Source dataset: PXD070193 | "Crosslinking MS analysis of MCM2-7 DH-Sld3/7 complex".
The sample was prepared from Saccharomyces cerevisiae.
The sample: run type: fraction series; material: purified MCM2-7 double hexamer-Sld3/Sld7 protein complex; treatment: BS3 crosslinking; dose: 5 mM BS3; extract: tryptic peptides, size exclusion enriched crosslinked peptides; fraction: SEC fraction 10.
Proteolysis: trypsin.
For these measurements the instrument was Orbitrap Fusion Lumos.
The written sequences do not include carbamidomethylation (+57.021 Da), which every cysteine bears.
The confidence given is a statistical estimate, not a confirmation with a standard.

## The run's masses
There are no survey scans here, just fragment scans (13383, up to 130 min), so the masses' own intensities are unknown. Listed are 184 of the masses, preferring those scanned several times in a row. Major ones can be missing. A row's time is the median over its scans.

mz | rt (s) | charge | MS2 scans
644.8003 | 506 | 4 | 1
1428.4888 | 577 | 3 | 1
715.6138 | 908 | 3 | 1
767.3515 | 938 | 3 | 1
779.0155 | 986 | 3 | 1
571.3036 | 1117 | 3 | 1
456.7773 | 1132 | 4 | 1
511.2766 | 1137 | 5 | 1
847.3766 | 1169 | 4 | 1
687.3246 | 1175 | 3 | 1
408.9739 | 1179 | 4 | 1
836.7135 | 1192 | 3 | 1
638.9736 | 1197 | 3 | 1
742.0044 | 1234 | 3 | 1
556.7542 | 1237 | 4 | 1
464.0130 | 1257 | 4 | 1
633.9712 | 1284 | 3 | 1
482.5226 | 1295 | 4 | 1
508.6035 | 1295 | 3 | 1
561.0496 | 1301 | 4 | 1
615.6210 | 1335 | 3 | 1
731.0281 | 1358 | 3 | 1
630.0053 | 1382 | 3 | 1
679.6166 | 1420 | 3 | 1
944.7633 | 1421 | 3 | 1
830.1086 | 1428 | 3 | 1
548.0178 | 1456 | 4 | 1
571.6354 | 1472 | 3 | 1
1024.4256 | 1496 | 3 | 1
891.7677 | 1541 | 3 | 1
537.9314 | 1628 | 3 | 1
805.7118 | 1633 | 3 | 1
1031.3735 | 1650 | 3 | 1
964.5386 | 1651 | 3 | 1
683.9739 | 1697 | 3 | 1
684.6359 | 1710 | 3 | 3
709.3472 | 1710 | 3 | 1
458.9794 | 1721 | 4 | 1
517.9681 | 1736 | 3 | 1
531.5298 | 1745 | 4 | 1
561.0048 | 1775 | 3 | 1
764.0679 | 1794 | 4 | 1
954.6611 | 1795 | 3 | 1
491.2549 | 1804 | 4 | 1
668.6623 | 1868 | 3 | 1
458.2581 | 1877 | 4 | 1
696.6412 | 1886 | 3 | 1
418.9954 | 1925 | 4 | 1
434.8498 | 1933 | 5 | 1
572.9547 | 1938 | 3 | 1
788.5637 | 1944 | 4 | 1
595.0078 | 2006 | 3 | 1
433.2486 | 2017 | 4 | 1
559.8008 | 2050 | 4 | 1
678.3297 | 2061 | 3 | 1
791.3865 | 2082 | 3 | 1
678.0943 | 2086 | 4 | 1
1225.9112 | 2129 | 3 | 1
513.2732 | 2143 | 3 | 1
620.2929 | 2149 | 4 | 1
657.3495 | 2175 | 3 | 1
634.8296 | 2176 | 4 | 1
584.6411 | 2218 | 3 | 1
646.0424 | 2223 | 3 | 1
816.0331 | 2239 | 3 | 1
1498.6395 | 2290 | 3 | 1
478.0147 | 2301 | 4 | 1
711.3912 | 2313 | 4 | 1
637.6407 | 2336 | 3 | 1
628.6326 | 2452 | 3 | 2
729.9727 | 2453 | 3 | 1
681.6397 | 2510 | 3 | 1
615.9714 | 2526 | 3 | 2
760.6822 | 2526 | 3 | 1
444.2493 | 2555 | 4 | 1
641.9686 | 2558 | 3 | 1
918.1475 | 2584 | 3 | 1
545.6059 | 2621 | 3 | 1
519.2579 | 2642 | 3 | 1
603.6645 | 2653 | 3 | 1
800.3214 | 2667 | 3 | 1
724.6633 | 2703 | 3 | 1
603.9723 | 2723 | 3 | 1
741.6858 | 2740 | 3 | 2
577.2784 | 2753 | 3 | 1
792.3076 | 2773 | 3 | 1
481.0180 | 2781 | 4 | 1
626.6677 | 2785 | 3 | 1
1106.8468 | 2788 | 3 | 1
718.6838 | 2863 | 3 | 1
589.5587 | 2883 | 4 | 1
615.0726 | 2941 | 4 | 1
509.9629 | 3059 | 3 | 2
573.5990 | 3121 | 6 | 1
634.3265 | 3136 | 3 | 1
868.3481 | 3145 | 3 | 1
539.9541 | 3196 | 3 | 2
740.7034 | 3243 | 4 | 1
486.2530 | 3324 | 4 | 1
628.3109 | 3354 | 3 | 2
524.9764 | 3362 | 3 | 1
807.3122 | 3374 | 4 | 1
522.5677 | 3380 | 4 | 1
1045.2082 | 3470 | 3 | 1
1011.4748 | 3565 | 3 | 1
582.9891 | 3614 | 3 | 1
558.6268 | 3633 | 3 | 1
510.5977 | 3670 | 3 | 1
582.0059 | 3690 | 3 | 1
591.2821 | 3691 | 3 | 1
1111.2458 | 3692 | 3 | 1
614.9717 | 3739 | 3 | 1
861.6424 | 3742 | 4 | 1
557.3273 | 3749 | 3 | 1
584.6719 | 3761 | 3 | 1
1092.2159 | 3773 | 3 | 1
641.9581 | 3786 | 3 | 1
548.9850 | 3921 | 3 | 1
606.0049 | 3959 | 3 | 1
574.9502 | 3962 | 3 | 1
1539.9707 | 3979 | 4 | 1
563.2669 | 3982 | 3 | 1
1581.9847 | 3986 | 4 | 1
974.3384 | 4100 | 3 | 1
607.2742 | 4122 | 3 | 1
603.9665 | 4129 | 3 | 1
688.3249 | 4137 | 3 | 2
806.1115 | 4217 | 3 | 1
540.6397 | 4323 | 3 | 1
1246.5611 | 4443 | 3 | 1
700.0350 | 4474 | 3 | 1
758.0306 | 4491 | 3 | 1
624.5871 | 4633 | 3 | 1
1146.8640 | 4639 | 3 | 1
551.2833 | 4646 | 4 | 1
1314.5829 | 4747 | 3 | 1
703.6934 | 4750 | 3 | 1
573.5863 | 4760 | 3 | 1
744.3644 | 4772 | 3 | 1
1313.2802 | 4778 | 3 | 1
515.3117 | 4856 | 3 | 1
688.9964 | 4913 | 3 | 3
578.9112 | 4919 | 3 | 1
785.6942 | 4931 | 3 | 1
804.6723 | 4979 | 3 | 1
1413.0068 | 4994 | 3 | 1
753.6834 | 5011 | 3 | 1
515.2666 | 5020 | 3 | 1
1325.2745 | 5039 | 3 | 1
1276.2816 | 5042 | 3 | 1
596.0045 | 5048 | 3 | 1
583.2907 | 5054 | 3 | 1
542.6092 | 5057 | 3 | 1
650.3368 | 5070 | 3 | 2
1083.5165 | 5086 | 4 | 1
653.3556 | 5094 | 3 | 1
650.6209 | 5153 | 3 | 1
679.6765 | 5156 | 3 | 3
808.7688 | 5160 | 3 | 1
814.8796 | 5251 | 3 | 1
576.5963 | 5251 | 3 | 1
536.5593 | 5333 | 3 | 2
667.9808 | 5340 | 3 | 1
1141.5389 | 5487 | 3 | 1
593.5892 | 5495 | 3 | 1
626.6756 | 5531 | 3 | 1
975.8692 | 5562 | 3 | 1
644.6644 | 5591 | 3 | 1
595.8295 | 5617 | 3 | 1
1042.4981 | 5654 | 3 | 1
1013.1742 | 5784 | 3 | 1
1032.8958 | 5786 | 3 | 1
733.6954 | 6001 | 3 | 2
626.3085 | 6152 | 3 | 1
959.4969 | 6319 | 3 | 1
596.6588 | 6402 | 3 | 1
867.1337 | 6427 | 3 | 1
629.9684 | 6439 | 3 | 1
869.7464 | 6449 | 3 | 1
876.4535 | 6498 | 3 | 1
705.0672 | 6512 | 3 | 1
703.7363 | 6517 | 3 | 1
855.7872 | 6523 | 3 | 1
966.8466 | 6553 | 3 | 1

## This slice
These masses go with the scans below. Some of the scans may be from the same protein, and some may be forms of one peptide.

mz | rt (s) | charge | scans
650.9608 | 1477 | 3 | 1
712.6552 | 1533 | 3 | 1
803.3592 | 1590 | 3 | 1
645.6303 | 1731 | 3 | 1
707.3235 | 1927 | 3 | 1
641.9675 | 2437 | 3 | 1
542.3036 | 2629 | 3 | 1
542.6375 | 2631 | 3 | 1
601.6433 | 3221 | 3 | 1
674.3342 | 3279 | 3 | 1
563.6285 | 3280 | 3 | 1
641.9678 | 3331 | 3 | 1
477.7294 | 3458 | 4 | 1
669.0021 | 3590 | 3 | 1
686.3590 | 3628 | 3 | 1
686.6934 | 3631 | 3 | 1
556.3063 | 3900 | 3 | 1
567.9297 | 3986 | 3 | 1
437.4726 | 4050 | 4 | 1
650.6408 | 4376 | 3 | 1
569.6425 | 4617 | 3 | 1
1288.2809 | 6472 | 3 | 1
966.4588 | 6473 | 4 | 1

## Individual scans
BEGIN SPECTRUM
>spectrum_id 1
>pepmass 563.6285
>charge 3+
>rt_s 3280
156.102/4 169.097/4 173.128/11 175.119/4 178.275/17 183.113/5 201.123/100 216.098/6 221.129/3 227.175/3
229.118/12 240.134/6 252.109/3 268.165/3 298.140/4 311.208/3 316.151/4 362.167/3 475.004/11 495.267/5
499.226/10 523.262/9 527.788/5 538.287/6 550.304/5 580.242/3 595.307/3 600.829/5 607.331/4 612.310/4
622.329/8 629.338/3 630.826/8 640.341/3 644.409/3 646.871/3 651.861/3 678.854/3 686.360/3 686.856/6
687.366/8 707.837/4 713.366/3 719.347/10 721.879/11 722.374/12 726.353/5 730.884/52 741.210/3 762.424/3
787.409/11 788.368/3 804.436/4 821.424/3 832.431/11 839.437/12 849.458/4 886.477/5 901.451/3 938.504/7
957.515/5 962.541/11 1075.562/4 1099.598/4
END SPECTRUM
Sequence: DISIANHVINIHTGNA
Assignment confidence: 0.99
From: Minichromosome maintenance protein 5 (MCM5, P29496)
Ions assigned: 201.123 (a2), 730.884 (y14^2+), 839.437 (y8), 722.374 (y14-NH3^2+), 229.118 (b2), 721.879 (y14-H2O^2+), 832.431 (b8-H2O), 499.226 (y5), 630.826 (y12^2+), 687.366 (y13^2+), 938.504 (y9), 538.287 (y10^2+), 726.353 (y7), 316.151 (b3), 298.140 (b3-H2O), 1075.562 (y10), 612.310 (y6), 678.854 (y13-NH3^2+), 362.167 (y4), 595.307 (y11^2+), 821.424 (y8-H2O), 252.109 (internal NH)

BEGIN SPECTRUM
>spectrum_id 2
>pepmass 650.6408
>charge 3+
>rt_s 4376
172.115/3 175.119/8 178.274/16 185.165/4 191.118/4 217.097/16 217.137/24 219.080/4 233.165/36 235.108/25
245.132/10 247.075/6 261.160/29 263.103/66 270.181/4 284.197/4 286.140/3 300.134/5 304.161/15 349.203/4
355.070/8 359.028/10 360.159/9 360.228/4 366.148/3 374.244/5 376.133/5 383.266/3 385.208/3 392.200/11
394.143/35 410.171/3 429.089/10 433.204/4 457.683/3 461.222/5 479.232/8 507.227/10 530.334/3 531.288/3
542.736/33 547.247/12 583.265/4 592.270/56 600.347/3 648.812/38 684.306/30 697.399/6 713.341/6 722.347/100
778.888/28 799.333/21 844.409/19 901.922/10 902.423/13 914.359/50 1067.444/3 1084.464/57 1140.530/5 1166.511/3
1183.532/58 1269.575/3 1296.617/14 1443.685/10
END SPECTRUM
Sequence: FDMIFIVK[Acetyl]DDHNEER
Assignment confidence: 0.90
From: Minichromosome maintenance protein 5 (MCM5, P29496)
Ions assigned: 722.347 (y11^2+), 263.103 (b2), 1183.532 (y9), 1084.464 (y8), 592.270 (y9^2+), 914.359 (y7), 648.812 (y10^2+), 233.165 (internal IF-CO), 394.143 (b3), 542.736 (y8^2+), 684.306 (y5), 261.160 (internal IF), 778.888 (y12^2+), 235.108 (a2), 217.137 (internal MI-CO), 799.333 (y6), 844.409 (y13^2+), 304.161 (y2), 1296.617 (y10), 902.423 (y14^2+ M+1), 547.247 (y4), 392.200 (internal MIF), 245.132 (internal MI), 901.922 (y14^2+), 507.227 (b4), 1443.685 (y11), 360.159 (internal DMI), 479.232 (a4), 175.119 (y1), 247.075 (internal DM), 713.341 (y11-H2O^2+), 374.244 (internal IFI), 376.133 (b3-H2O), 270.181 (internal VK[Acetyl]), 219.080 (internal DM-CO), 433.204 (y3), 583.265 (y9-H2O^2+), 360.228 (internal FIV), 1166.511 (y9-NH3), 385.208 (internal VK[Acetyl]D), 1067.444 (y8-NH3), 366.148 (a3), 286.140 (internal K[Acetyl]D), 457.683 (y7^2+), 383.266 (internal IVK[Acetyl]), 530.334 (internal FIVK[Acetyl])

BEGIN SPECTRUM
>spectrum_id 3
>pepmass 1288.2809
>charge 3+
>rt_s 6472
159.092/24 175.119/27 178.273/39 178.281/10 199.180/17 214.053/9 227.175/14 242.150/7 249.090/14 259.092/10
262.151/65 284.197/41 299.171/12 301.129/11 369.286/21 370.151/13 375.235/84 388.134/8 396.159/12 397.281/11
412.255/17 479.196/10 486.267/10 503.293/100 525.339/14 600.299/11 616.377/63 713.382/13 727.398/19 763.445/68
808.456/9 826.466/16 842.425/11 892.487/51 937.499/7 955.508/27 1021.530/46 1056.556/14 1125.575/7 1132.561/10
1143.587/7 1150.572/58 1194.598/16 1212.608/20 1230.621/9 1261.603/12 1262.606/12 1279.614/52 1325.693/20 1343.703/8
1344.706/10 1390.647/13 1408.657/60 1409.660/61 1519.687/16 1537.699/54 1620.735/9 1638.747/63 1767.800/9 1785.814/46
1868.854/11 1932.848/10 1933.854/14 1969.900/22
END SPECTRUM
Sequence: ILGIQSDVETSSIWNSVTM[Oxidation]FTEEEEEEFLQLSR
Assignment confidence: 0.99
From: Minichromosome maintenance protein 5 (MCM5, P29496)
Ions assigned: 503.293 (y4), 375.235 (y3), 763.445 (y6), 262.151 (y2), 1638.747 (y13), 616.377 (y5), 1409.660 (y11 M+1), 1408.657 (y11), 1150.572 (y9), 1537.699 (y12), 1279.614 (y10), 892.487 (y7), 1021.530 (y8), 1785.814 (y14), 284.197 (b3), 955.508 (b9), 175.119 (y1), 159.092 (imm W), 1969.900 (y16-CH4SO), 369.286 (a4), 1325.693 (b13-H2O), 1212.608 (b12-H2O), 727.398 (b7), 412.255 (internal LGIQ), 199.180 (a2), 826.466 (b8), 1519.687 (y12-H2O), 1933.854 (y15 M+1), 227.175 (b2), 1056.556 (b10), 525.339 (b5), 249.090 (internal TM[Oxidation]), 1390.647 (y11-H2O), 299.171 (internal GIQ), 1262.606 (y10-H2O M+1), 396.159 (internal TM[Oxidation]F), 1261.603 (y10-H2O), 301.129 (internal WN), 397.281 (b4), 1868.854 (y15-CH4SO), 259.092 (internal EE), 1344.706 (b13 M+1), 1932.848 (y15), 1132.561 (y9-H2O), 486.267 (y4-NH3), 1767.800 (y14-H2O), 1620.735 (y13-H2O), 1230.621 (b12), 808.456 (b8-H2O), 1343.703 (b13), 388.134 (internal EEE), 1125.575 (b11-H2O), 242.150 (internal IQ), 1143.587 (b11), 937.499 (b9-H2O)

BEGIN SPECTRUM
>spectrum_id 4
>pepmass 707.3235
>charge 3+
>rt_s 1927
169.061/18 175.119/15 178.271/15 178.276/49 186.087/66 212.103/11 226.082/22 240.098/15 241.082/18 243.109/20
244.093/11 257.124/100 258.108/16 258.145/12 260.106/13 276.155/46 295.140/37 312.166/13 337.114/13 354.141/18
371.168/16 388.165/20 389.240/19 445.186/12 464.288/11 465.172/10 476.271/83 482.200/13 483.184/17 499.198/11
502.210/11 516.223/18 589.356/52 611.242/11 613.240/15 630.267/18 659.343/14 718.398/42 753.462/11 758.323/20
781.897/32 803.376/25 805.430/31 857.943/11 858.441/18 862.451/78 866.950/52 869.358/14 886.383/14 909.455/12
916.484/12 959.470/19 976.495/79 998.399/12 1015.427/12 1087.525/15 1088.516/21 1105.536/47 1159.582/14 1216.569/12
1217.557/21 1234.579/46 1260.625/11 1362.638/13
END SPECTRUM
Sequence: ANAMQNQQEENGSEISIEK
Assignment confidence: 0.99
From: Minichromosome maintenance protein 5 (MCM5, P29496)
Ions assigned: 257.124 (b3), 476.271 (y4), 976.495 (y9), 862.451 (y8), 186.087 (b2), 589.356 (y5), 1105.536 (y10), 1234.579 (y11), 276.155 (y2), 718.398 (y6), 805.430 (y7), 226.082 (internal EN-H2O), 1088.516 (y10-NH3), 1217.557 (y11-NH3), 758.323 (b7), 243.109 (internal QN), 388.165 (b4), 389.240 (y3), 959.470 (y9-NH3), 169.061 (b2-NH3), 516.223 (b5), 630.267 (b6), 258.108 (internal QE), 371.168 (internal QNQ), 613.240 (b6-NH3), 240.098 (b3-NH3), 1087.525 (y10-H2O), 886.383 (b8), 869.358 (b8-NH3), 1362.638 (y12), 260.106 (internal MQ), 998.399 (b9-NH3), 1216.569 (y11-H2O), 445.186 (internal NAMQ), 1015.427 (b9), 258.145 (y2-H2O), 244.093 (internal EN), 499.198 (b5-NH3), 502.210 (internal MQNQ)

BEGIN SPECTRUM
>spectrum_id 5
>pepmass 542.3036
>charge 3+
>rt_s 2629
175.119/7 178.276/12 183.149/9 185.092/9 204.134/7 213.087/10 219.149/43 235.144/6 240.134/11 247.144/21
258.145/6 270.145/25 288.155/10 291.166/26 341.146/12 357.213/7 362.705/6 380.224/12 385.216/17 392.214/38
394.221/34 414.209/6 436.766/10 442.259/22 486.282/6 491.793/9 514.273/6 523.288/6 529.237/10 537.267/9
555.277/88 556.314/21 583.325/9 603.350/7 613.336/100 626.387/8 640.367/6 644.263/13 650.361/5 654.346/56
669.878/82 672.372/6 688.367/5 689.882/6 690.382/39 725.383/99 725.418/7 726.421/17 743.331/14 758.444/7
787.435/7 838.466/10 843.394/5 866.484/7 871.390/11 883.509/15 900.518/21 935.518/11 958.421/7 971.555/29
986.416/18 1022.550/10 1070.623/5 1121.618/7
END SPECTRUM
Sequence: FVEKVSPIAVYTSGK
Assignment confidence: 0.99
From: Minichromosome maintenance protein 5 (MCM5, P29496)
Ions assigned: 725.383 (y7), 555.277 (y5), 654.346 (y6), 219.149 (a2), 690.382 (b6), 392.214 (y4), 394.221 (b7^2+), 971.555 (b9), 291.166 (y3), 900.518 (b8), 247.144 (b2), 385.216 (b7-H2O^2+), 240.134 (internal EK-H2O), 935.518 (y9), 838.466 (y8), 1022.550 (y10), 537.267 (y5-H2O), 185.092 (internal SP), 603.350 (b5), 204.134 (y2), 357.213 (internal VEK), 787.435 (b7), 1121.618 (y11), 672.372 (b6-H2O), 689.882 (y13^2+), 486.282 (b9^2+), 258.145 (internal EK), 1070.623 (b10)

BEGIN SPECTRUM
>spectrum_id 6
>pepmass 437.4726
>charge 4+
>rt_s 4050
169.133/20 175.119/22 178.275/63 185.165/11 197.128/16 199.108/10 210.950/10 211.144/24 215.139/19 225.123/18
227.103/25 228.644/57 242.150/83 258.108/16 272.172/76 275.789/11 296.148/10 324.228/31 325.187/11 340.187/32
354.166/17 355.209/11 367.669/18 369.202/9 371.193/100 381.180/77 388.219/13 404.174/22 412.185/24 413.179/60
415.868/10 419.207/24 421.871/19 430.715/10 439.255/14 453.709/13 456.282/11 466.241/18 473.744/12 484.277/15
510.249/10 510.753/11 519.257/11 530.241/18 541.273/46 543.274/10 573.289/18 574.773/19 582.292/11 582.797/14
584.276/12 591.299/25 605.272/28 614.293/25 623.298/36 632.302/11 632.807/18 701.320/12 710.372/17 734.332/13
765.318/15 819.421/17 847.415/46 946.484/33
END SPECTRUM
Sequence: LQEIPELVPVGEM[Oxidation]PR + an aluminium ion in place of three protons (+23.958 Da) (site open)
Assignment confidence: 0.90
From: Minichromosome maintenance protein 5 (MCM5, P29496)
Ions assigned: 371.193 (b3), 242.150 (b2), 272.172 (y2), 847.415 (b7), 541.273 (y5-CH4SO), 623.298 (y11-H2O^2+), 946.484 (b8), 340.187 (internal EIP), 605.272 (y5), 419.207 (y3), 175.119 (y1), 574.773 (y10-H2O^2+), 225.123 (b2-NH3), 530.241 (y4-H2O), 819.421 (a7), 354.166 (b3-NH3), 484.277 (b4), 734.332 (b6), 632.302 (y11^2+), 355.209 (y3-CH4SO), 456.282 (a4)

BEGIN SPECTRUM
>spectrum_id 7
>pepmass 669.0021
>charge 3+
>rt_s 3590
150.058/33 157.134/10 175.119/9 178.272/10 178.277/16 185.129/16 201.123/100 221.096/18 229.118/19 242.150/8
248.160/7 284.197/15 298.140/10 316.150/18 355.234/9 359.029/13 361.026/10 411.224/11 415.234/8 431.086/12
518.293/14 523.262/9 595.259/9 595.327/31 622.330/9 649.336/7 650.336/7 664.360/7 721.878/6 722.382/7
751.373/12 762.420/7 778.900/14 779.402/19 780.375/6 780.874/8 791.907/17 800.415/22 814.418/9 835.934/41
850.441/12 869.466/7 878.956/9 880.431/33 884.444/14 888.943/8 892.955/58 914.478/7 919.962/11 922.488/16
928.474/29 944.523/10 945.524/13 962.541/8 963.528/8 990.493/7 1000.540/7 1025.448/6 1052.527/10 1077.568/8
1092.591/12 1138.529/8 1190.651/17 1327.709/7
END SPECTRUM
Relative to scan 1, the neutral mass is about 316.12 Da heavier. Shared peaks include that scan's b2 and b3. Shifted by that mass, divided by the ion's charge: that scan's y14^2+ to 888.943 (y17^2+ here).
Sequence: DISIANHVINIHTGNANAM
Assignment confidence: 0.99
From: Minichromosome maintenance protein 5 (MCM5, P29496)
Ions assigned: 201.123 (a2), 892.955 (b17^2+), 835.934 (b16^2+), 150.058 (y1), 880.431 (y17-NH3^2+), 928.474 (b18^2+), 800.415 (b15^2+), 229.118 (b2), 316.150 (b3), 221.096 (y2), 1190.651 (b11), 791.907 (b15-NH3^2+), 185.129 (internal IA), 884.444 (b17-NH3^2+), 751.373 (b7), 850.441 (b8), 919.962 (b18-NH3^2+), 411.224 (b4-H2O), 298.140 (b3-H2O), 157.134 (internal IA-CO), 1077.568 (b10), 888.943 (y17^2+), 963.528 (b9), 1138.529 (y11-NH3), 780.874 (y15-NH3^2+ M+1), 1327.709 (b12), 664.360 (b12^2+), 1025.448 (y10-NH3), 780.375 (y15-NH3^2+)

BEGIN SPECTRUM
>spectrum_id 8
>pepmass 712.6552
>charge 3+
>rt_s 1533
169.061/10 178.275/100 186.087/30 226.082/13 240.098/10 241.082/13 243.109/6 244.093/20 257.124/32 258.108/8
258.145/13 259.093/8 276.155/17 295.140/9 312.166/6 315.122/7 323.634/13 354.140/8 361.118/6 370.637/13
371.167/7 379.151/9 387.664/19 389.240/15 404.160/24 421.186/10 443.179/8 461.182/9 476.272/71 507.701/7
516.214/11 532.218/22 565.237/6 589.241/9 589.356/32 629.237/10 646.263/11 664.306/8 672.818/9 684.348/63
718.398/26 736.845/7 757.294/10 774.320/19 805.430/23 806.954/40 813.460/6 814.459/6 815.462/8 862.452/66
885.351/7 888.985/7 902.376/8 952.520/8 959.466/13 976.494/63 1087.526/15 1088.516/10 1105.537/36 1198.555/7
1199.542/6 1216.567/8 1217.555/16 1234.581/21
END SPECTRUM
Against scan 4, the neutral mass is about 16.00 Da heavier. Recurring here: that scan's y4, y5, y6, y7, y8, y9, y10 and y11. Shifted by that mass: that scan's b4 to 404.160, b5 to 532.218, b6 to 646.263, b7 to 774.320, b8 to 902.376.
Sequence: ANAM[Oxidation]QNQQEENGSEISIEK
Assignment confidence: 0.99
From: Minichromosome maintenance protein 5 (MCM5, P29496)
Ions assigned: 476.272 (y4), 862.452 (y8), 976.494 (y9), 1105.537 (y10), 589.356 (y5), 257.124 (b3), 186.087 (b2), 718.398 (y6), 404.160 (b4), 805.430 (y7), 532.218 (b5), 1234.581 (y11), 244.093 (internal EN), 774.320 (b7), 276.155 (y2), 1217.555 (y11-NH3), 1087.526 (y10-H2O), 389.240 (y3), 258.145 (y2-H2O), 226.082 (internal EN-H2O), 959.466 (y9-NH3), 241.082 (internal EE-H2O), 646.263 (b6), 240.098 (b3-NH3), 629.237 (b6-NH3), 169.061 (b2-NH3), 757.294 (b7-NH3), 1088.516 (y10-NH3), 672.818 (y12-H2O^2+), 461.182 (internal NAM[Oxidation]Q), 258.108 (internal QE), 902.376 (b8), 259.093 (internal EE), 1216.567 (y11-H2O), 885.351 (b8-NH3), 371.167 (internal QNQ), 736.845 (y13-H2O^2+), 243.109 (internal QN)

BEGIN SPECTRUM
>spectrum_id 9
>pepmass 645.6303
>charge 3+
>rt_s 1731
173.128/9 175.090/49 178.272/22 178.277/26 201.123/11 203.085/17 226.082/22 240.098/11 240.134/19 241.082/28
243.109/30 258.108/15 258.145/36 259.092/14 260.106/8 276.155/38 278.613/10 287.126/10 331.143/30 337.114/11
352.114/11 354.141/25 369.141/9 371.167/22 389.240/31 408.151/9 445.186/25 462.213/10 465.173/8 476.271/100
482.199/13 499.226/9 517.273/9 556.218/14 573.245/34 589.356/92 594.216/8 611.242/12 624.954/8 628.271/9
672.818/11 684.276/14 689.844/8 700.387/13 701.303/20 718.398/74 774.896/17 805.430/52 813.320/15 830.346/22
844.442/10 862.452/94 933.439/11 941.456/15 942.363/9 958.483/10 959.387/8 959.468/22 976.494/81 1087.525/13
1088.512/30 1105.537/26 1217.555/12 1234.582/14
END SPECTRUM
Compared with scan 4, the neutral mass is about 185.08 Da lighter. Recurring here: scan 4's y4, y5, y6, y7, y8, y9, y10 and y11. Moved by the same mass: scan 4's b4 to 203.085 (b2 here), b5 to 331.143 (b3 here), b6 to 445.186 (b4 here), b7 to 573.245 (b5 here), b8 to 701.303 (b6 here).
Sequence: AMQNQQEENGSEISIEK
Assignment confidence: 0.99
From: Minichromosome maintenance protein 5 (MCM5, P29496)
Ions assigned: 476.271 (y4), 862.452 (y8), 589.356 (y5), 976.494 (y9), 718.398 (y6), 805.430 (y7), 175.090 (a2), 276.155 (y2), 258.145 (y2-H2O), 573.245 (b5), 389.240 (y3), 243.109 (internal QN), 331.143 (b3), 1088.512 (y10-NH3), 241.082 (internal EE-H2O), 1105.537 (y10), 445.186 (b4), 959.468 (y9-NH3), 371.167 (internal QNQ), 830.346 (b7), 701.303 (b6), 203.085 (b2), 258.108 (internal QE), 813.320 (b7-NH3), 556.218 (b5-NH3), 259.092 (internal EE), 1234.582 (y11), 684.276 (b6-NH3), 1087.525 (y10-H2O), 700.387 (y6-H2O), 1217.555 (y11-NH3), 201.123 (internal IS), 672.818 (y12-H2O^2+), 240.098 (internal QE-H2O), 844.442 (y8-H2O), 958.483 (y9-H2O), 173.128 (internal IS-CO), 942.363 (b8-NH3), 499.226 (internal QNQQ), 260.106 (internal MQ), 959.387 (b8)

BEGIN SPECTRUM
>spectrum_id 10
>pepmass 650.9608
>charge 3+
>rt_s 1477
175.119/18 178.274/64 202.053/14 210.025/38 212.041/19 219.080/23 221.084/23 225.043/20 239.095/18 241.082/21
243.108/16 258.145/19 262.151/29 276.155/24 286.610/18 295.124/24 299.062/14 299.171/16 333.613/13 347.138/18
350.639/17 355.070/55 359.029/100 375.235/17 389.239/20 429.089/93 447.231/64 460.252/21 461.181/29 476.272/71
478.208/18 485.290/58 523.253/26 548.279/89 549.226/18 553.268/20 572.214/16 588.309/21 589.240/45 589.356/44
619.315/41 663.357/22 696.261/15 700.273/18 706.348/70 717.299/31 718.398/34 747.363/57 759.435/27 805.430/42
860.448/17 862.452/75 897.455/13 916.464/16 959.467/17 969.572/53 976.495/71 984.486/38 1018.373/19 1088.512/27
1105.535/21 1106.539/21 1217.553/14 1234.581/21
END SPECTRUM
Against scan 9, the neutral mass is about 15.99 Da heavier. Recurring here: scan 9's y4, y5, y6, y7, y8, y9, y10 and y11. Moved by the same mass: that scan's b2 to 219.080, b3 to 347.138, b4 to 461.181, b5 to 589.240, b6 to 717.299.
Sequence: AM[Oxidation]QNQQEENGSEISIEK
Assignment confidence: 0.99
From: Minichromosome maintenance protein 5 (MCM5, P29496)
Ions assigned: 862.452 (y8), 976.495 (y9), 476.272 (y4), 589.240 (b5), 589.356 (y5), 805.430 (y7), 718.398 (y6), 717.299 (b6), 461.181 (b4), 1088.512 (y10-NH3), 276.155 (y2), 219.080 (b2), 1106.539 (y10 M+1), 1105.535 (y10), 1234.581 (y11), 553.268 (y10^2+), 389.239 (y3), 258.145 (y2-H2O), 347.138 (b3), 700.273 (b6-NH3), 959.467 (y9-NH3), 572.214 (b5-NH3), 1217.553 (y11-NH3)

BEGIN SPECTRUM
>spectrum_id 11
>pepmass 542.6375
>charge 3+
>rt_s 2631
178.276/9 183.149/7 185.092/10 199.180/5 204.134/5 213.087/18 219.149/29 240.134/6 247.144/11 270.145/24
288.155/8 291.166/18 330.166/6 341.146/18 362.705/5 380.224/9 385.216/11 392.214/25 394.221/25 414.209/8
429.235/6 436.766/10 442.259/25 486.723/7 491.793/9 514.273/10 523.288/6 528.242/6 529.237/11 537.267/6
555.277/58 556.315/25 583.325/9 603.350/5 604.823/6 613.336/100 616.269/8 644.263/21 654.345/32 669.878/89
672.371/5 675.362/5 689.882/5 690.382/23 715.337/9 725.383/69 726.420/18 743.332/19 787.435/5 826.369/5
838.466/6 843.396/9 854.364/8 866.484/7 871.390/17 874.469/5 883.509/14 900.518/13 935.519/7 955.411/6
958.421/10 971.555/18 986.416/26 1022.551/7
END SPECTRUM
Sequence: FVEKVSPIAVYTSGK as its M+1 isotope
Assignment confidence: 0.99
From: Minichromosome maintenance protein 5 (MCM5, P29496)
Ions assigned: 725.383 (y7), 555.277 (y5), 654.345 (y6), 219.149 (a2), 392.214 (y4), 394.221 (b7^2+), 690.382 (b6), 971.555 (b9), 291.166 (y3), 900.518 (b8), 247.144 (b2), 385.216 (b7-H2O^2+), 935.519 (y9), 1022.551 (y10), 537.267 (y5-H2O), 838.466 (y8), 689.882 (y13^2+), 204.134 (y2), 603.350 (b5), 787.435 (b7), 672.371 (b6-H2O)

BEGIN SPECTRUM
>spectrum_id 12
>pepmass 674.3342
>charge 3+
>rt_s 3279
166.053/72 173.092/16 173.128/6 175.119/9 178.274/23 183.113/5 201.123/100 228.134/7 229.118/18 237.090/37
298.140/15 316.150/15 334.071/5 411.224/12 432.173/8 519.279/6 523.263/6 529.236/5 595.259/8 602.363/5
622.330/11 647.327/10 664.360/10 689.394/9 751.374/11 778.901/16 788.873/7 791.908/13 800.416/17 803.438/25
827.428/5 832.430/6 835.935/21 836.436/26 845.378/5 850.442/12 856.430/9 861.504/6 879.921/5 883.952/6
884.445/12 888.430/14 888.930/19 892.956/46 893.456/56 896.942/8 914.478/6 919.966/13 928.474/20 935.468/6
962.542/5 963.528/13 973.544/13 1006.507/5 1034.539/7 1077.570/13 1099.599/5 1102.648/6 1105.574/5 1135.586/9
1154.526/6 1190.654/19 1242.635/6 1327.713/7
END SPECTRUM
Against scan 7, the neutral mass is about 16.00 Da heavier. Shared peaks include scan 7's b10, b11, b12, b12^2+, b15^2+, b16^2+, b17^2+ and b18^2+. Shifted by that mass, divided by the ion's charge: that scan's y1 to 166.053, y2 to 237.090, y17^2+ to 896.942.
Sequence: DISIANHVINIHTGNANAM[Oxidation]
Assignment confidence: 0.99
From: Minichromosome maintenance protein 5 (MCM5, P29496)
Ions assigned: 201.123 (a2), 166.053 (y1), 893.456 (b17^2+ M+1), 892.956 (b17^2+), 237.090 (y2), 836.436 (b16^2+ M+1), 835.935 (b16^2+), 928.474 (b18^2+), 888.930 (y17-NH3^2+ M+1), 1190.654 (b11), 229.118 (b2), 800.416 (b15^2+), 173.092 (y2-CH4SO), 316.150 (b3), 298.140 (b3-H2O), 888.430 (y17-NH3^2+), 1077.570 (b10), 919.966 (b18-NH3^2+), 791.908 (b15-NH3^2+), 963.528 (b9), 884.445 (b17-NH3^2+), 411.224 (b4-H2O), 850.442 (b8), 751.374 (b7), 664.360 (b12^2+), 896.942 (y17^2+), 1327.713 (b12), 228.134 (internal IN), 883.952 (b17-H2O^2+), 832.430 (b8-H2O), 1154.526 (y11-NH3), 529.236 (y6-CH4SO), 827.428 (b16-NH3^2+)

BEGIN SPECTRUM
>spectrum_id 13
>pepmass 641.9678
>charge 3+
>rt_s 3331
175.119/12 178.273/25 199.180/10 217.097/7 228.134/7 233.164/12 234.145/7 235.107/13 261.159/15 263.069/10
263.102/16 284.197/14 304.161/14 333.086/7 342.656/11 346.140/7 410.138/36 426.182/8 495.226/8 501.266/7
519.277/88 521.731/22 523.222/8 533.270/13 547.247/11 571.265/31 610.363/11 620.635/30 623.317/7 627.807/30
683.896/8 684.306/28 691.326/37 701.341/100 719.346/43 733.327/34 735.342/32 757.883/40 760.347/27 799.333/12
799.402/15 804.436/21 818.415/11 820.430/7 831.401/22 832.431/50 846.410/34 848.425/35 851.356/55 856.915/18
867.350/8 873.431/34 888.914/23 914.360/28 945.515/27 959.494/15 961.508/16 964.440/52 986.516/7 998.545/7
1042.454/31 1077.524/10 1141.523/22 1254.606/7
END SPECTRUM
Compared with scan 2, this peptide measures about 26.02 Da lighter. Shared peaks include that scan's b2, y1, y2, y4, y5, y6 and y7. Moved by the same mass, divided by the ion's charge: scan 2's y13^2+ to 831.401, y14^2+ to 888.914.
Sequence: FDM[Oxidation]IFIVKDDHNEER
Assignment confidence: 0.99
From: Minichromosome maintenance protein 5 (MCM5, P29496)
Ions assigned: 701.341 (y11^2+), 757.883 (y12^2+), 410.138 (b3), 1042.454 (y8), 571.265 (y9^2+), 627.807 (y10^2+), 620.635 (precursor-CH4SO^3+), 684.306 (y5), 914.360 (y7), 888.914 (y14^2+), 831.401 (y13^2+), 521.731 (y8^2+), 1141.523 (y9), 856.915 (y14-CH4SO^2+), 263.102 (b2), 799.402 (y13-CH4SO^2+), 304.161 (y2), 235.107 (a2), 799.333 (y6), 175.119 (y1), 342.656 (y5^2+), 547.247 (y4), 523.222 (b4), 495.226 (a4), 1254.606 (y10), 346.140 (b3-CH4SO)

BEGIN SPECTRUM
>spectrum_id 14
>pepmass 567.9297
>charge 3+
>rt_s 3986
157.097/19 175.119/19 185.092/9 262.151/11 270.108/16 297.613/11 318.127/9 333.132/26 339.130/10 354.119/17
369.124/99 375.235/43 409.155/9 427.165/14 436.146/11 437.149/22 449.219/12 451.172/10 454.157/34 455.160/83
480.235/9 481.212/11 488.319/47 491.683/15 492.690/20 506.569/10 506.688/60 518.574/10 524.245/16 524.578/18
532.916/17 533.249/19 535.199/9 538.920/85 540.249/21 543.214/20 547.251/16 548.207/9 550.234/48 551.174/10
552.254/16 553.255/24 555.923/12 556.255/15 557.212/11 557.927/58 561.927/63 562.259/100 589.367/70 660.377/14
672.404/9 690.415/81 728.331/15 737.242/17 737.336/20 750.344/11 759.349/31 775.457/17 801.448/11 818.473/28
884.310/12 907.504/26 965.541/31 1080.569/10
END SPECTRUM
Sequence: SPGDNIDFQTTILSR plus a calcium ion in place of two protons (+37.947 Da), site not determined
Assignment confidence: 0.90
From: Minichromosome maintenance protein 5 (MCM5, P29496)
Ions assigned: 562.259 (precursor-NH3^3+), 538.920 (y14^3+), 690.415 (y6), 589.367 (y5), 561.927 (precursor-H2O^3+), 488.319 (y4), 375.235 (y3), 965.541 (y8), 759.349 (y13^2+), 818.473 (y7), 175.119 (y1), 157.097 (a2), 737.242 (b7), 884.310 (b8), 750.344 (y13-H2O^2+), 262.151 (y2), 801.448 (y7-NH3), 1080.569 (y9), 506.569 (y13^3+), 185.092 (b2), 672.404 (y6-H2O)

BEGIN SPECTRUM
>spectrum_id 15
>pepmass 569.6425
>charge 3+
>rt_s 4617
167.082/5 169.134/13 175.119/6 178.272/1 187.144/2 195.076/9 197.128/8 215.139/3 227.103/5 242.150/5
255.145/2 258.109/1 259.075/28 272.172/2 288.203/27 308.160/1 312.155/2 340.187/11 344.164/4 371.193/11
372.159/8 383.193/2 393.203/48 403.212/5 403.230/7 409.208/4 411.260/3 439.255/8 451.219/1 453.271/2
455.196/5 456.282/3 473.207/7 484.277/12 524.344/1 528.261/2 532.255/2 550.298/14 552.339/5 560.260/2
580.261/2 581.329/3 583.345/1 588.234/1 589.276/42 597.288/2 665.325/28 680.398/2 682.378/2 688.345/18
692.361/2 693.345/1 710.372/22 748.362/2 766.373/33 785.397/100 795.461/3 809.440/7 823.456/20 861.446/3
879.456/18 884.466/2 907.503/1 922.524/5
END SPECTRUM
Relative to scan 6, this peptide measures about 39.96 Da lighter. The peaks in common include that scan's b2, b3, b4, y1 and y2.
Sequence: LQEIPELVPVGEMPR
Assignment confidence: 0.99
From: Minichromosome maintenance protein 5 (MCM5, P29496)
Ions assigned: 785.397 (y7), 393.203 (y7^2+), 589.276 (y5), 710.372 (b6), 823.456 (b7), 688.345 (y6), 169.134 (internal VP-CO), 484.277 (b4), 371.193 (b3), 340.187 (internal EIP), 197.128 (internal VP), 439.255 (internal PELV), 175.119 (y1), 403.212 (y3), 922.524 (b8), 242.150 (b2), 227.103 (internal PE), 795.461 (a7), 581.329 (b5), 456.282 (a4), 453.271 (internal IPEL), 532.255 (y4), 884.466 (y8), 272.172 (y2), 255.145 (y2-NH3), 682.378 (a6), 692.361 (b6-H2O), 383.193 (internal PVGE), 693.345 (b6-NH3), 258.109 (internal QE)

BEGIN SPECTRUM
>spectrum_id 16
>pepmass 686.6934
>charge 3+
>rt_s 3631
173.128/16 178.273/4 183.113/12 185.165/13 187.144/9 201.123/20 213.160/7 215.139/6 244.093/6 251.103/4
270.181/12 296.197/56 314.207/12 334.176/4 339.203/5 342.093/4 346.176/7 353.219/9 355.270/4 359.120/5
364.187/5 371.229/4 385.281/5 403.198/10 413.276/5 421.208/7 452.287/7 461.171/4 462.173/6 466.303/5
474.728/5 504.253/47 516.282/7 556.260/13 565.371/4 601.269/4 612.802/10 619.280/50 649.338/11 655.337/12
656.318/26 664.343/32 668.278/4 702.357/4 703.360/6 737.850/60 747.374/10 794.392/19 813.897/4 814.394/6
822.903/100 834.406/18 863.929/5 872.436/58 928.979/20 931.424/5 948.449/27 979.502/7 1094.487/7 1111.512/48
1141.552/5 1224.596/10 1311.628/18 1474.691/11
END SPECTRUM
Sequence: VTIVGIYSIYNSKN[Deamidated]GAGSGR as its M+1 isotope
Assignment confidence: 0.60
Alternative assignments: other [0.40]
From: Minichromosome maintenance protein 5 (MCM5, P29496), if the peptide is right
Ions assigned: 822.903 (y16^2+), 737.850 (y14^2+), 872.436 (y17^2+), 296.197 (b3-H2O), 619.280 (y7), 1111.512 (y11), 504.253 (y6), 948.449 (y10), 656.318 (y13^2+), 201.123 (b2), 928.979 (y18^2+), 794.392 (y15^2+), 834.406 (y9), 1311.628 (y13), 173.128 (a2), 556.260 (y11^2+), 185.165 (internal IV-CO), 183.113 (b2-H2O), 270.181 (internal IVG), 314.207 (b3), 1474.691 (y14), 1224.596 (y12), 612.802 (y12^2+), 747.374 (y8), 187.144 (internal TI-CO), 452.287 (b5-H2O), 1094.487 (y11-NH3), 213.160 (internal IV), 979.502 (y19^2+), 421.208 (internal GIYS), 346.176 (internal IYS-H2O), 244.093 (internal N[Deamidated]GA), 215.139 (internal TI), 814.394 (y16-NH3^2+), 385.281 (a4), 413.276 (b4), 364.187 (internal IYS), 863.929 (y17-NH3^2+), 474.728 (y10^2+), 931.424 (y10-NH3), 371.229 (internal TIVG), 334.176 (internal GIY), 813.897 (y16-H2O^2+), 601.269 (y7-H2O), 251.103 (internal YS), 565.371 (b6-H2O)

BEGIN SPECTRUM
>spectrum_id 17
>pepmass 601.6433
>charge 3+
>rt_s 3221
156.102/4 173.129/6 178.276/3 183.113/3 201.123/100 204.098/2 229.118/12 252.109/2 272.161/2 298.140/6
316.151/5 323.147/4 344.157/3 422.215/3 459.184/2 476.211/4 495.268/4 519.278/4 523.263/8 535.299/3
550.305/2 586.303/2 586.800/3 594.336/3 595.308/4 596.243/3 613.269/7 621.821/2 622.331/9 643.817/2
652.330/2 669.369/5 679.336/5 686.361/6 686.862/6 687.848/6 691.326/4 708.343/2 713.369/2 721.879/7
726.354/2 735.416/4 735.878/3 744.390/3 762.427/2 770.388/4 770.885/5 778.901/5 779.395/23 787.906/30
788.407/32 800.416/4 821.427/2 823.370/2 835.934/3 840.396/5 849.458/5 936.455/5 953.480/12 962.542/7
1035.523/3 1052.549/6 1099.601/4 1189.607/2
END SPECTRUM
Compared with scan 1, this peptide measures about 114.04 Da heavier. Recurring here: that scan's b2 and b3. Moved by the same mass: that scan's y4 to 476.211 (y5 here), y5 to 613.269 (y6 here), y6 to 726.354 (y7 here), y7 to 840.396 (y8 here), y8 to 953.480 (y9 here).
Sequence: DISIANHVINIHTGNAN
Assignment confidence: 0.99
From: Minichromosome maintenance protein 5 (MCM5, P29496)
Ions assigned: 201.123 (a2), 788.407 (y15^2+ M+1), 787.906 (y15^2+), 779.395 (y15-NH3^2+), 953.480 (y9), 229.118 (b2), 613.269 (y6), 298.140 (b3-H2O), 1052.549 (y10), 687.848 (y13^2+), 840.396 (y8), 936.455 (y9-NH3), 679.336 (y13-NH3^2+), 316.151 (b3), 778.901 (y15-H2O^2+), 595.308 (y11^2+), 800.416 (b15^2+), 476.211 (y5), 323.147 (internal ANH), 744.390 (y14^2+), 735.878 (y14-NH3^2+), 1035.523 (y10-NH3), 596.243 (y6-NH3), 835.934 (b16^2+), 586.800 (y11-NH3^2+), 422.215 (internal ANHV), 344.157 (internal TGNA), 823.370 (y8-NH3), 586.303 (y11-H2O^2+), 652.330 (y12^2+), 726.354 (y7), 1189.607 (y11), 459.184 (y5-NH3), 708.343 (y7-H2O), 252.109 (internal NH), 204.098 (y2), 643.817 (y12-NH3^2+), 272.161 (internal SIA)

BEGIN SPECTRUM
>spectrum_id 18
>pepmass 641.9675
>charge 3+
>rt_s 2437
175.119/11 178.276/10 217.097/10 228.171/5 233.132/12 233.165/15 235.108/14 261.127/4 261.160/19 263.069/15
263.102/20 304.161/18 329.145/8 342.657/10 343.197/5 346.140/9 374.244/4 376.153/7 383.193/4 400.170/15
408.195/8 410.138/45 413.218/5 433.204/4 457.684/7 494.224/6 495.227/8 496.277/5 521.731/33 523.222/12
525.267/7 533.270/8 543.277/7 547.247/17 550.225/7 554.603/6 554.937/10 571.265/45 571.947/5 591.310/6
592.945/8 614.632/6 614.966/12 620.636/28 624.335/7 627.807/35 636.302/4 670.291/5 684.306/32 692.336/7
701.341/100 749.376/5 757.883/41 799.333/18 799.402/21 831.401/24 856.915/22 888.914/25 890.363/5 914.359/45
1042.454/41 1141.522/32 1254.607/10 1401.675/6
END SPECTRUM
Same precursor as scan 13, but 15 min earlier. Recurring here: that scan's y9, y9^2+, y10, y10^2+, y11^2+, y12^2+, y13^2+ and y14^2+.
Sequence: FDM[Oxidation]IFIVKDDHNEER
Assignment confidence: 0.99
From: Minichromosome maintenance protein 5 (MCM5, P29496)
Ions assigned: 701.341 (y11^2+), 410.138 (b3), 914.359 (y7), 571.265 (y9^2+), 757.883 (y12^2+), 1042.454 (y8), 627.807 (y10^2+), 521.731 (y8^2+), 684.306 (y5), 1141.522 (y9), 620.636 (precursor-CH4SO^3+), 888.914 (y14^2+), 831.401 (y13^2+), 856.915 (y14-CH4SO^2+), 799.402 (y13-CH4SO^2+), 263.102 (b2), 261.160 (internal IF), 799.333 (y6), 304.161 (y2), 547.247 (y4), 400.170 (y6^2+), 233.165 (internal IF-CO), 263.069 (internal DM[Oxidation]), 235.108 (a2), 233.132 (internal M[Oxidation]I-CO), 523.222 (b4), 175.119 (y1), 554.937 (y13^3+ M+1), 1254.607 (y10), 342.657 (y5^2+), 346.140 (b3-CH4SO), 495.227 (a4), 592.945 (y14^3+), 408.195 (internal M[Oxidation]IF), 457.684 (y7^2+), 692.336 (y11-H2O^2+), 376.153 (internal DM[Oxidation]I), 554.603 (y13^3+), 1401.675 (y11), 670.291 (b5), 228.171 (internal VK), 749.376 (y12-NH3^2+), 343.197 (internal VKD), 261.127 (internal M[Oxidation]I), 433.204 (y3), 374.244 (internal IFI)

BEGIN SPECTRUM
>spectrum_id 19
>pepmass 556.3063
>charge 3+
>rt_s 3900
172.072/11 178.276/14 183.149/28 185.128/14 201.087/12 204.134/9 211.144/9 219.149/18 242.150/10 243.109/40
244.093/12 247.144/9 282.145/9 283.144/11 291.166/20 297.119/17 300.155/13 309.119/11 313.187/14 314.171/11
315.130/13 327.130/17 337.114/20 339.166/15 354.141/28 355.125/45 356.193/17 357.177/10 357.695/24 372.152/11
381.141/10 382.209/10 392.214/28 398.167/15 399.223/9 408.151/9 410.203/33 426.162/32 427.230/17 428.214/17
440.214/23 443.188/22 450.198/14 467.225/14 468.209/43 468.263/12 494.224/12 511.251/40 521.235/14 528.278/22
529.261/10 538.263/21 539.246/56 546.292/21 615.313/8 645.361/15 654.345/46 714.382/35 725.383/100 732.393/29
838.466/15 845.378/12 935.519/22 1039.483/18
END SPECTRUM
Relative to scan 5, this peptide measures about 42.01 Da heavier. The peaks in common include that scan's b2, y2, y3, y4, y6, y7, y8 and y9. Moved by the same mass: scan 5's b5 to 645.361, b6 to 732.393.
Sequence: FVEK[Acetyl]VSPIAVYTSGK
Assignment confidence: 0.90
From: Minichromosome maintenance protein 5 (MCM5, P29496)
Ions assigned: 725.383 (y7), 654.345 (y6), 714.382 (b6-H2O), 732.393 (b6), 392.214 (y4), 357.695 (b6-H2O^2+), 935.519 (y9), 528.278 (b4-H2O), 546.292 (b4), 291.166 (y3), 219.149 (a2), 838.466 (y8), 645.361 (b5), 468.263 (y9^2+), 529.261 (b4-NH3), 399.223 (internal VEK[Acetyl]), 204.134 (y2), 247.144 (b2)

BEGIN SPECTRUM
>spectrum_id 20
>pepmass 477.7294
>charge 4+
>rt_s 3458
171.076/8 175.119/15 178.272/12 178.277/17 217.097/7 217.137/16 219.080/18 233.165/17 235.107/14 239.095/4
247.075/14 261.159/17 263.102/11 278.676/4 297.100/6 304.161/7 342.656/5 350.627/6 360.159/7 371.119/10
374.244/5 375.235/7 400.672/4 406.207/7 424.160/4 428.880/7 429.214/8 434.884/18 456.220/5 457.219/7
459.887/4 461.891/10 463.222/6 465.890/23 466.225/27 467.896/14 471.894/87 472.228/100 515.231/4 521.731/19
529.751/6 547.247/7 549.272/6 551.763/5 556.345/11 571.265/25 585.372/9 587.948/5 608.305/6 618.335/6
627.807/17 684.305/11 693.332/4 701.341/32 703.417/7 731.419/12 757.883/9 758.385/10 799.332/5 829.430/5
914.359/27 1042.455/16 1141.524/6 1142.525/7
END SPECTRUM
Relative to scan 18, the neutral mass is about 15.99 Da lighter. Recurring here: scan 18's y7, y8, y8^2+, y9, y9^2+, y10^2+, y11^2+ and y12^2+. Shifted by that mass, divided by the ion's charge: scan 18's y13^3+ to 549.272.
Sequence: FDMIFIVKDDHNEER
Assignment confidence: 0.99
From: Minichromosome maintenance protein 5 (MCM5, P29496)
Ions assigned: 701.341 (y11^2+), 914.359 (y7), 571.265 (y9^2+), 521.731 (y8^2+), 627.807 (y10^2+), 1042.455 (y8), 175.119 (y1), 235.107 (a2), 467.896 (y11^3+), 684.305 (y5), 263.102 (b2), 758.385 (y12^2+ M+1), 757.883 (y12^2+), 360.159 (internal DMI), 547.247 (y4), 304.161 (y2), 1142.525 (y9 M+1), 1141.524 (y9), 549.272 (y13^3+), 799.332 (y6), 342.656 (y5^2+), 374.244 (internal IFI)

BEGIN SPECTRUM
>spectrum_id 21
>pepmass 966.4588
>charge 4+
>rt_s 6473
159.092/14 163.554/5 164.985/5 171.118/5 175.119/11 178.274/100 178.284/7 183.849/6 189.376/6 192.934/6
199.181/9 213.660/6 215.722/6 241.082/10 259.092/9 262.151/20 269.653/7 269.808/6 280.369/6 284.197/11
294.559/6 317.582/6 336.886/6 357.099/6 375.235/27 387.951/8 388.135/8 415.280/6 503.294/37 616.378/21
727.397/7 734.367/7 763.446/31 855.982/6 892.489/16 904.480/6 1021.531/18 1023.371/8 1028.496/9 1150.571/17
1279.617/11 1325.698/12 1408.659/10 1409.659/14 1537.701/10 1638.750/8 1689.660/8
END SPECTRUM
The same neutral mass as scan 3, in a different charge state and at about the same time. Shared peaks include that scan's y6, y7, y8, y9, y10, y11, y12 and y13.
Sequence: ILGIQSDVETSSIWNSVTM[Oxidation]FTEEEEEEFLQLSR
Assignment confidence: 0.90
From: Minichromosome maintenance protein 5 (MCM5, P29496)
Ions assigned: 503.294 (y4), 763.446 (y6), 375.235 (y3), 616.378 (y5), 262.151 (y2), 1021.531 (y8), 1150.571 (y9), 892.489 (y7), 1409.659 (y11 M+1), 159.092 (imm W), 1325.698 (b13-H2O), 1279.617 (y10), 175.119 (y1), 284.197 (b3), 1537.701 (y12), 241.082 (internal EE-H2O), 1408.659 (y11), 199.181 (a2), 259.092 (internal EE), 388.135 (internal EEE), 1638.750 (y13), 727.397 (b7)

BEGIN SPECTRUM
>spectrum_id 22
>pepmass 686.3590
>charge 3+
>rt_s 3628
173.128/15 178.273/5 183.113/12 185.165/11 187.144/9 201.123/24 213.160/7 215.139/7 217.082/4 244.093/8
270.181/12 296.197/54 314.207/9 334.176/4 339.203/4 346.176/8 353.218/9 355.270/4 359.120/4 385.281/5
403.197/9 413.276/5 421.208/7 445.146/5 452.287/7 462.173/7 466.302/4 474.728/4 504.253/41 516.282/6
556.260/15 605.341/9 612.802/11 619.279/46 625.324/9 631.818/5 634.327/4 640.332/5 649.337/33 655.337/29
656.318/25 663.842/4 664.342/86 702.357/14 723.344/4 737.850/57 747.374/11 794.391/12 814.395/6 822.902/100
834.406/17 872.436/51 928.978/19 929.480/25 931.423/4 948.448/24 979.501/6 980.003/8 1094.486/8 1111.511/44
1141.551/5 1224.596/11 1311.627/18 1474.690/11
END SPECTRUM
Sequence: VTIVGIYSIYNSKN[Deamidated]GAGSGR
Assignment confidence: 0.99
From: Minichromosome maintenance protein 5 (MCM5, P29496)
Ions assigned: 822.902 (y16^2+), 737.850 (y14^2+), 296.197 (b3-H2O), 872.436 (y17^2+), 619.279 (y7), 1111.511 (y11), 504.253 (y6), 656.318 (y13^2+), 929.480 (y18^2+ M+1), 948.448 (y10), 201.123 (b2), 928.978 (y18^2+), 1311.627 (y13), 834.406 (y9), 173.128 (a2), 556.260 (y11^2+), 183.113 (b2-H2O), 794.391 (y15^2+), 270.181 (internal IVG), 1224.596 (y12), 612.802 (y12^2+), 185.165 (internal IV-CO), 747.374 (y8), 1474.690 (y14), 314.207 (b3), 187.144 (internal TI-CO), 980.003 (y19^2+ M+1), 1094.486 (y11-NH3), 244.093 (internal N[Deamidated]GA), 452.287 (b5-H2O), 213.160 (internal IV), 421.208 (internal GIYS), 215.139 (internal TI), 979.501 (y19^2+), 814.395 (y16-NH3^2+), 385.281 (a4), 413.276 (b4), 931.423 (y10-NH3), 334.176 (internal GIY), 474.728 (y10^2+)

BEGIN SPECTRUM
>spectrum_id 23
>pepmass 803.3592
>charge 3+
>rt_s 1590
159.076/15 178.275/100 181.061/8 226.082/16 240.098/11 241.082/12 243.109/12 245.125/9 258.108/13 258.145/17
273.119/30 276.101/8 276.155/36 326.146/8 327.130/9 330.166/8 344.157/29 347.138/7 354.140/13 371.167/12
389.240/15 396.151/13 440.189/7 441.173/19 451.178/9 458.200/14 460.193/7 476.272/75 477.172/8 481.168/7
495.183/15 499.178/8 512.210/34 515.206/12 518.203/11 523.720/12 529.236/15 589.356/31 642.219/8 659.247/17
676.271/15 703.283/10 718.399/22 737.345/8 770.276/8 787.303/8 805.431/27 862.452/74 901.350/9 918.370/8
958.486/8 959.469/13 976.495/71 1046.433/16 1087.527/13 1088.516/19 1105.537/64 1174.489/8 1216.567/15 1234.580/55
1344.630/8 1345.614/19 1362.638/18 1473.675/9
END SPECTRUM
Relative to scan 8, the neutral mass is about 272.11 Da heavier. Recurring here: that scan's y4, y5, y6, y7, y8, y9, y10 and y11. Moved by the same mass: that scan's b2 to 458.200 (b5 here), b3 to 529.236 (b6 here), b4 to 676.271 (b7 here), b6 to 918.370 (b9 here), b7 to 1046.433 (b10 here).
Sequence: TGNANAM[Oxidation]QNQQEENGSEISIEK
Assignment confidence: 0.99
From: Minichromosome maintenance protein 5 (MCM5, P29496)
Ions assigned: 476.272 (y4), 862.452 (y8), 976.495 (y9), 1105.537 (y10), 1234.580 (y11), 276.155 (y2), 512.210 (b6-NH3), 589.356 (y5), 273.119 (b3), 344.157 (b4), 805.431 (y7), 718.399 (y6), 1345.614 (y12-NH3), 441.173 (b5-NH3), 1088.516 (y10-NH3), 1362.638 (y12), 258.145 (y2-H2O), 659.247 (b7-NH3), 1046.433 (b10), 529.236 (b6), 676.271 (b7), 1216.567 (y11-H2O), 389.240 (y3), 159.076 (b2), 458.200 (b5), 258.108 (internal QE), 959.469 (y9-NH3), 1087.527 (y10-H2O), 243.109 (internal QN), 371.167 (internal QNQ), 518.203 (internal M[Oxidation]QNQ), 240.098 (internal QE-H2O), 901.350 (b9-NH3), 1473.675 (y13-NH3), 327.130 (b4-NH3), 245.125 (a3), 787.303 (b8-NH3), 326.146 (b4-H2O), 330.166 (internal SEI), 276.101 (internal M[Oxidation]Q), 1344.630 (y12-H2O), 1174.489 (b11), 958.486 (y9-H2O), 737.345 (y13-NH3^2+), 918.370 (b9), 440.189 (b5-H2O), 347.138 (internal AM[Oxidation]Q)

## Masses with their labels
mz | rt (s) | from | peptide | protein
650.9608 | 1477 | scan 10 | AM[Oxidation]QNQQEENGSEISIEK | MCM5
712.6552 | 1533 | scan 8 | ANAM[Oxidation]QNQQEENGSEISIEK | MCM5
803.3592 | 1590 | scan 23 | TGNANAM[Oxidation]QNQQEENGSEISIEK | MCM5
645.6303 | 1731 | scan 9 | AMQNQQEENGSEISIEK | MCM5
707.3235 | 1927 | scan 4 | ANAMQNQQEENGSEISIEK | MCM5
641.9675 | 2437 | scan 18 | FDM[Oxidation]IFIVKDDHNEER | MCM5
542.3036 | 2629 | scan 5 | FVEKVSPIAVYTSGK | MCM5
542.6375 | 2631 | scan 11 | FVEKVSPIAVYTSGK as its M+1 isotope | MCM5
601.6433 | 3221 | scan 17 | DISIANHVINIHTGNAN | MCM5
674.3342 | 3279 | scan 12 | DISIANHVINIHTGNANAM[Oxidation] | MCM5
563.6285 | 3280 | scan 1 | DISIANHVINIHTGNA | MCM5
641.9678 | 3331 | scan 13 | FDM[Oxidation]IFIVKDDHNEER | MCM5
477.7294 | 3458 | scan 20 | FDMIFIVKDDHNEER | MCM5
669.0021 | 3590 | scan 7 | DISIANHVINIHTGNANAM | MCM5
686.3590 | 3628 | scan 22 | VTIVGIYSIYNSKN[Deamidated]GAGSGR | MCM5
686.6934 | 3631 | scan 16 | VTIVGIYSIYNSKN[Deamidated]GAGSGR as its M+1 isotope (uncertain) | MCM5, if the peptide is right
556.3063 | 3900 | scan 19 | FVEK[Acetyl]VSPIAVYTSGK | MCM5
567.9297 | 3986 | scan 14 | SPGDNIDFQTTILSR with a calcium ion in place of two protons (+37.947 Da) (unlocalised) | MCM5
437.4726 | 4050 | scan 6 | LQEIPELVPVGEM[Oxidation]PR with an aluminium ion in place of three protons (+23.958 Da); the site is not settled | MCM5
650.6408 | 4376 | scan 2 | FDMIFIVK[Acetyl]DDHNEER | MCM5
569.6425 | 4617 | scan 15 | LQEIPELVPVGEMPR | MCM5
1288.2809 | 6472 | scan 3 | ILGIQSDVETSSIWNSVTM[Oxidation]FTEEEEEEFLQLSR | MCM5
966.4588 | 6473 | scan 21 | ILGIQSDVETSSIWNSVTM[Oxidation]FTEEEEEEFLQLSR | MCM5

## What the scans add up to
- Scans 1, 2, 3, 4, 5, 6, 7, 8, 9, 10, 11, 12, 13, 14, 15, 17, 18, 19, 20, 21, 22 and 23: 12 peptides of Minichromosome maintenance protein 5 (MCM5, P29496). These scans cover residues 258-272, 292-311, 330-362, 428-442 and 535-598 of its 775 residues. Scan 16 may belong here too.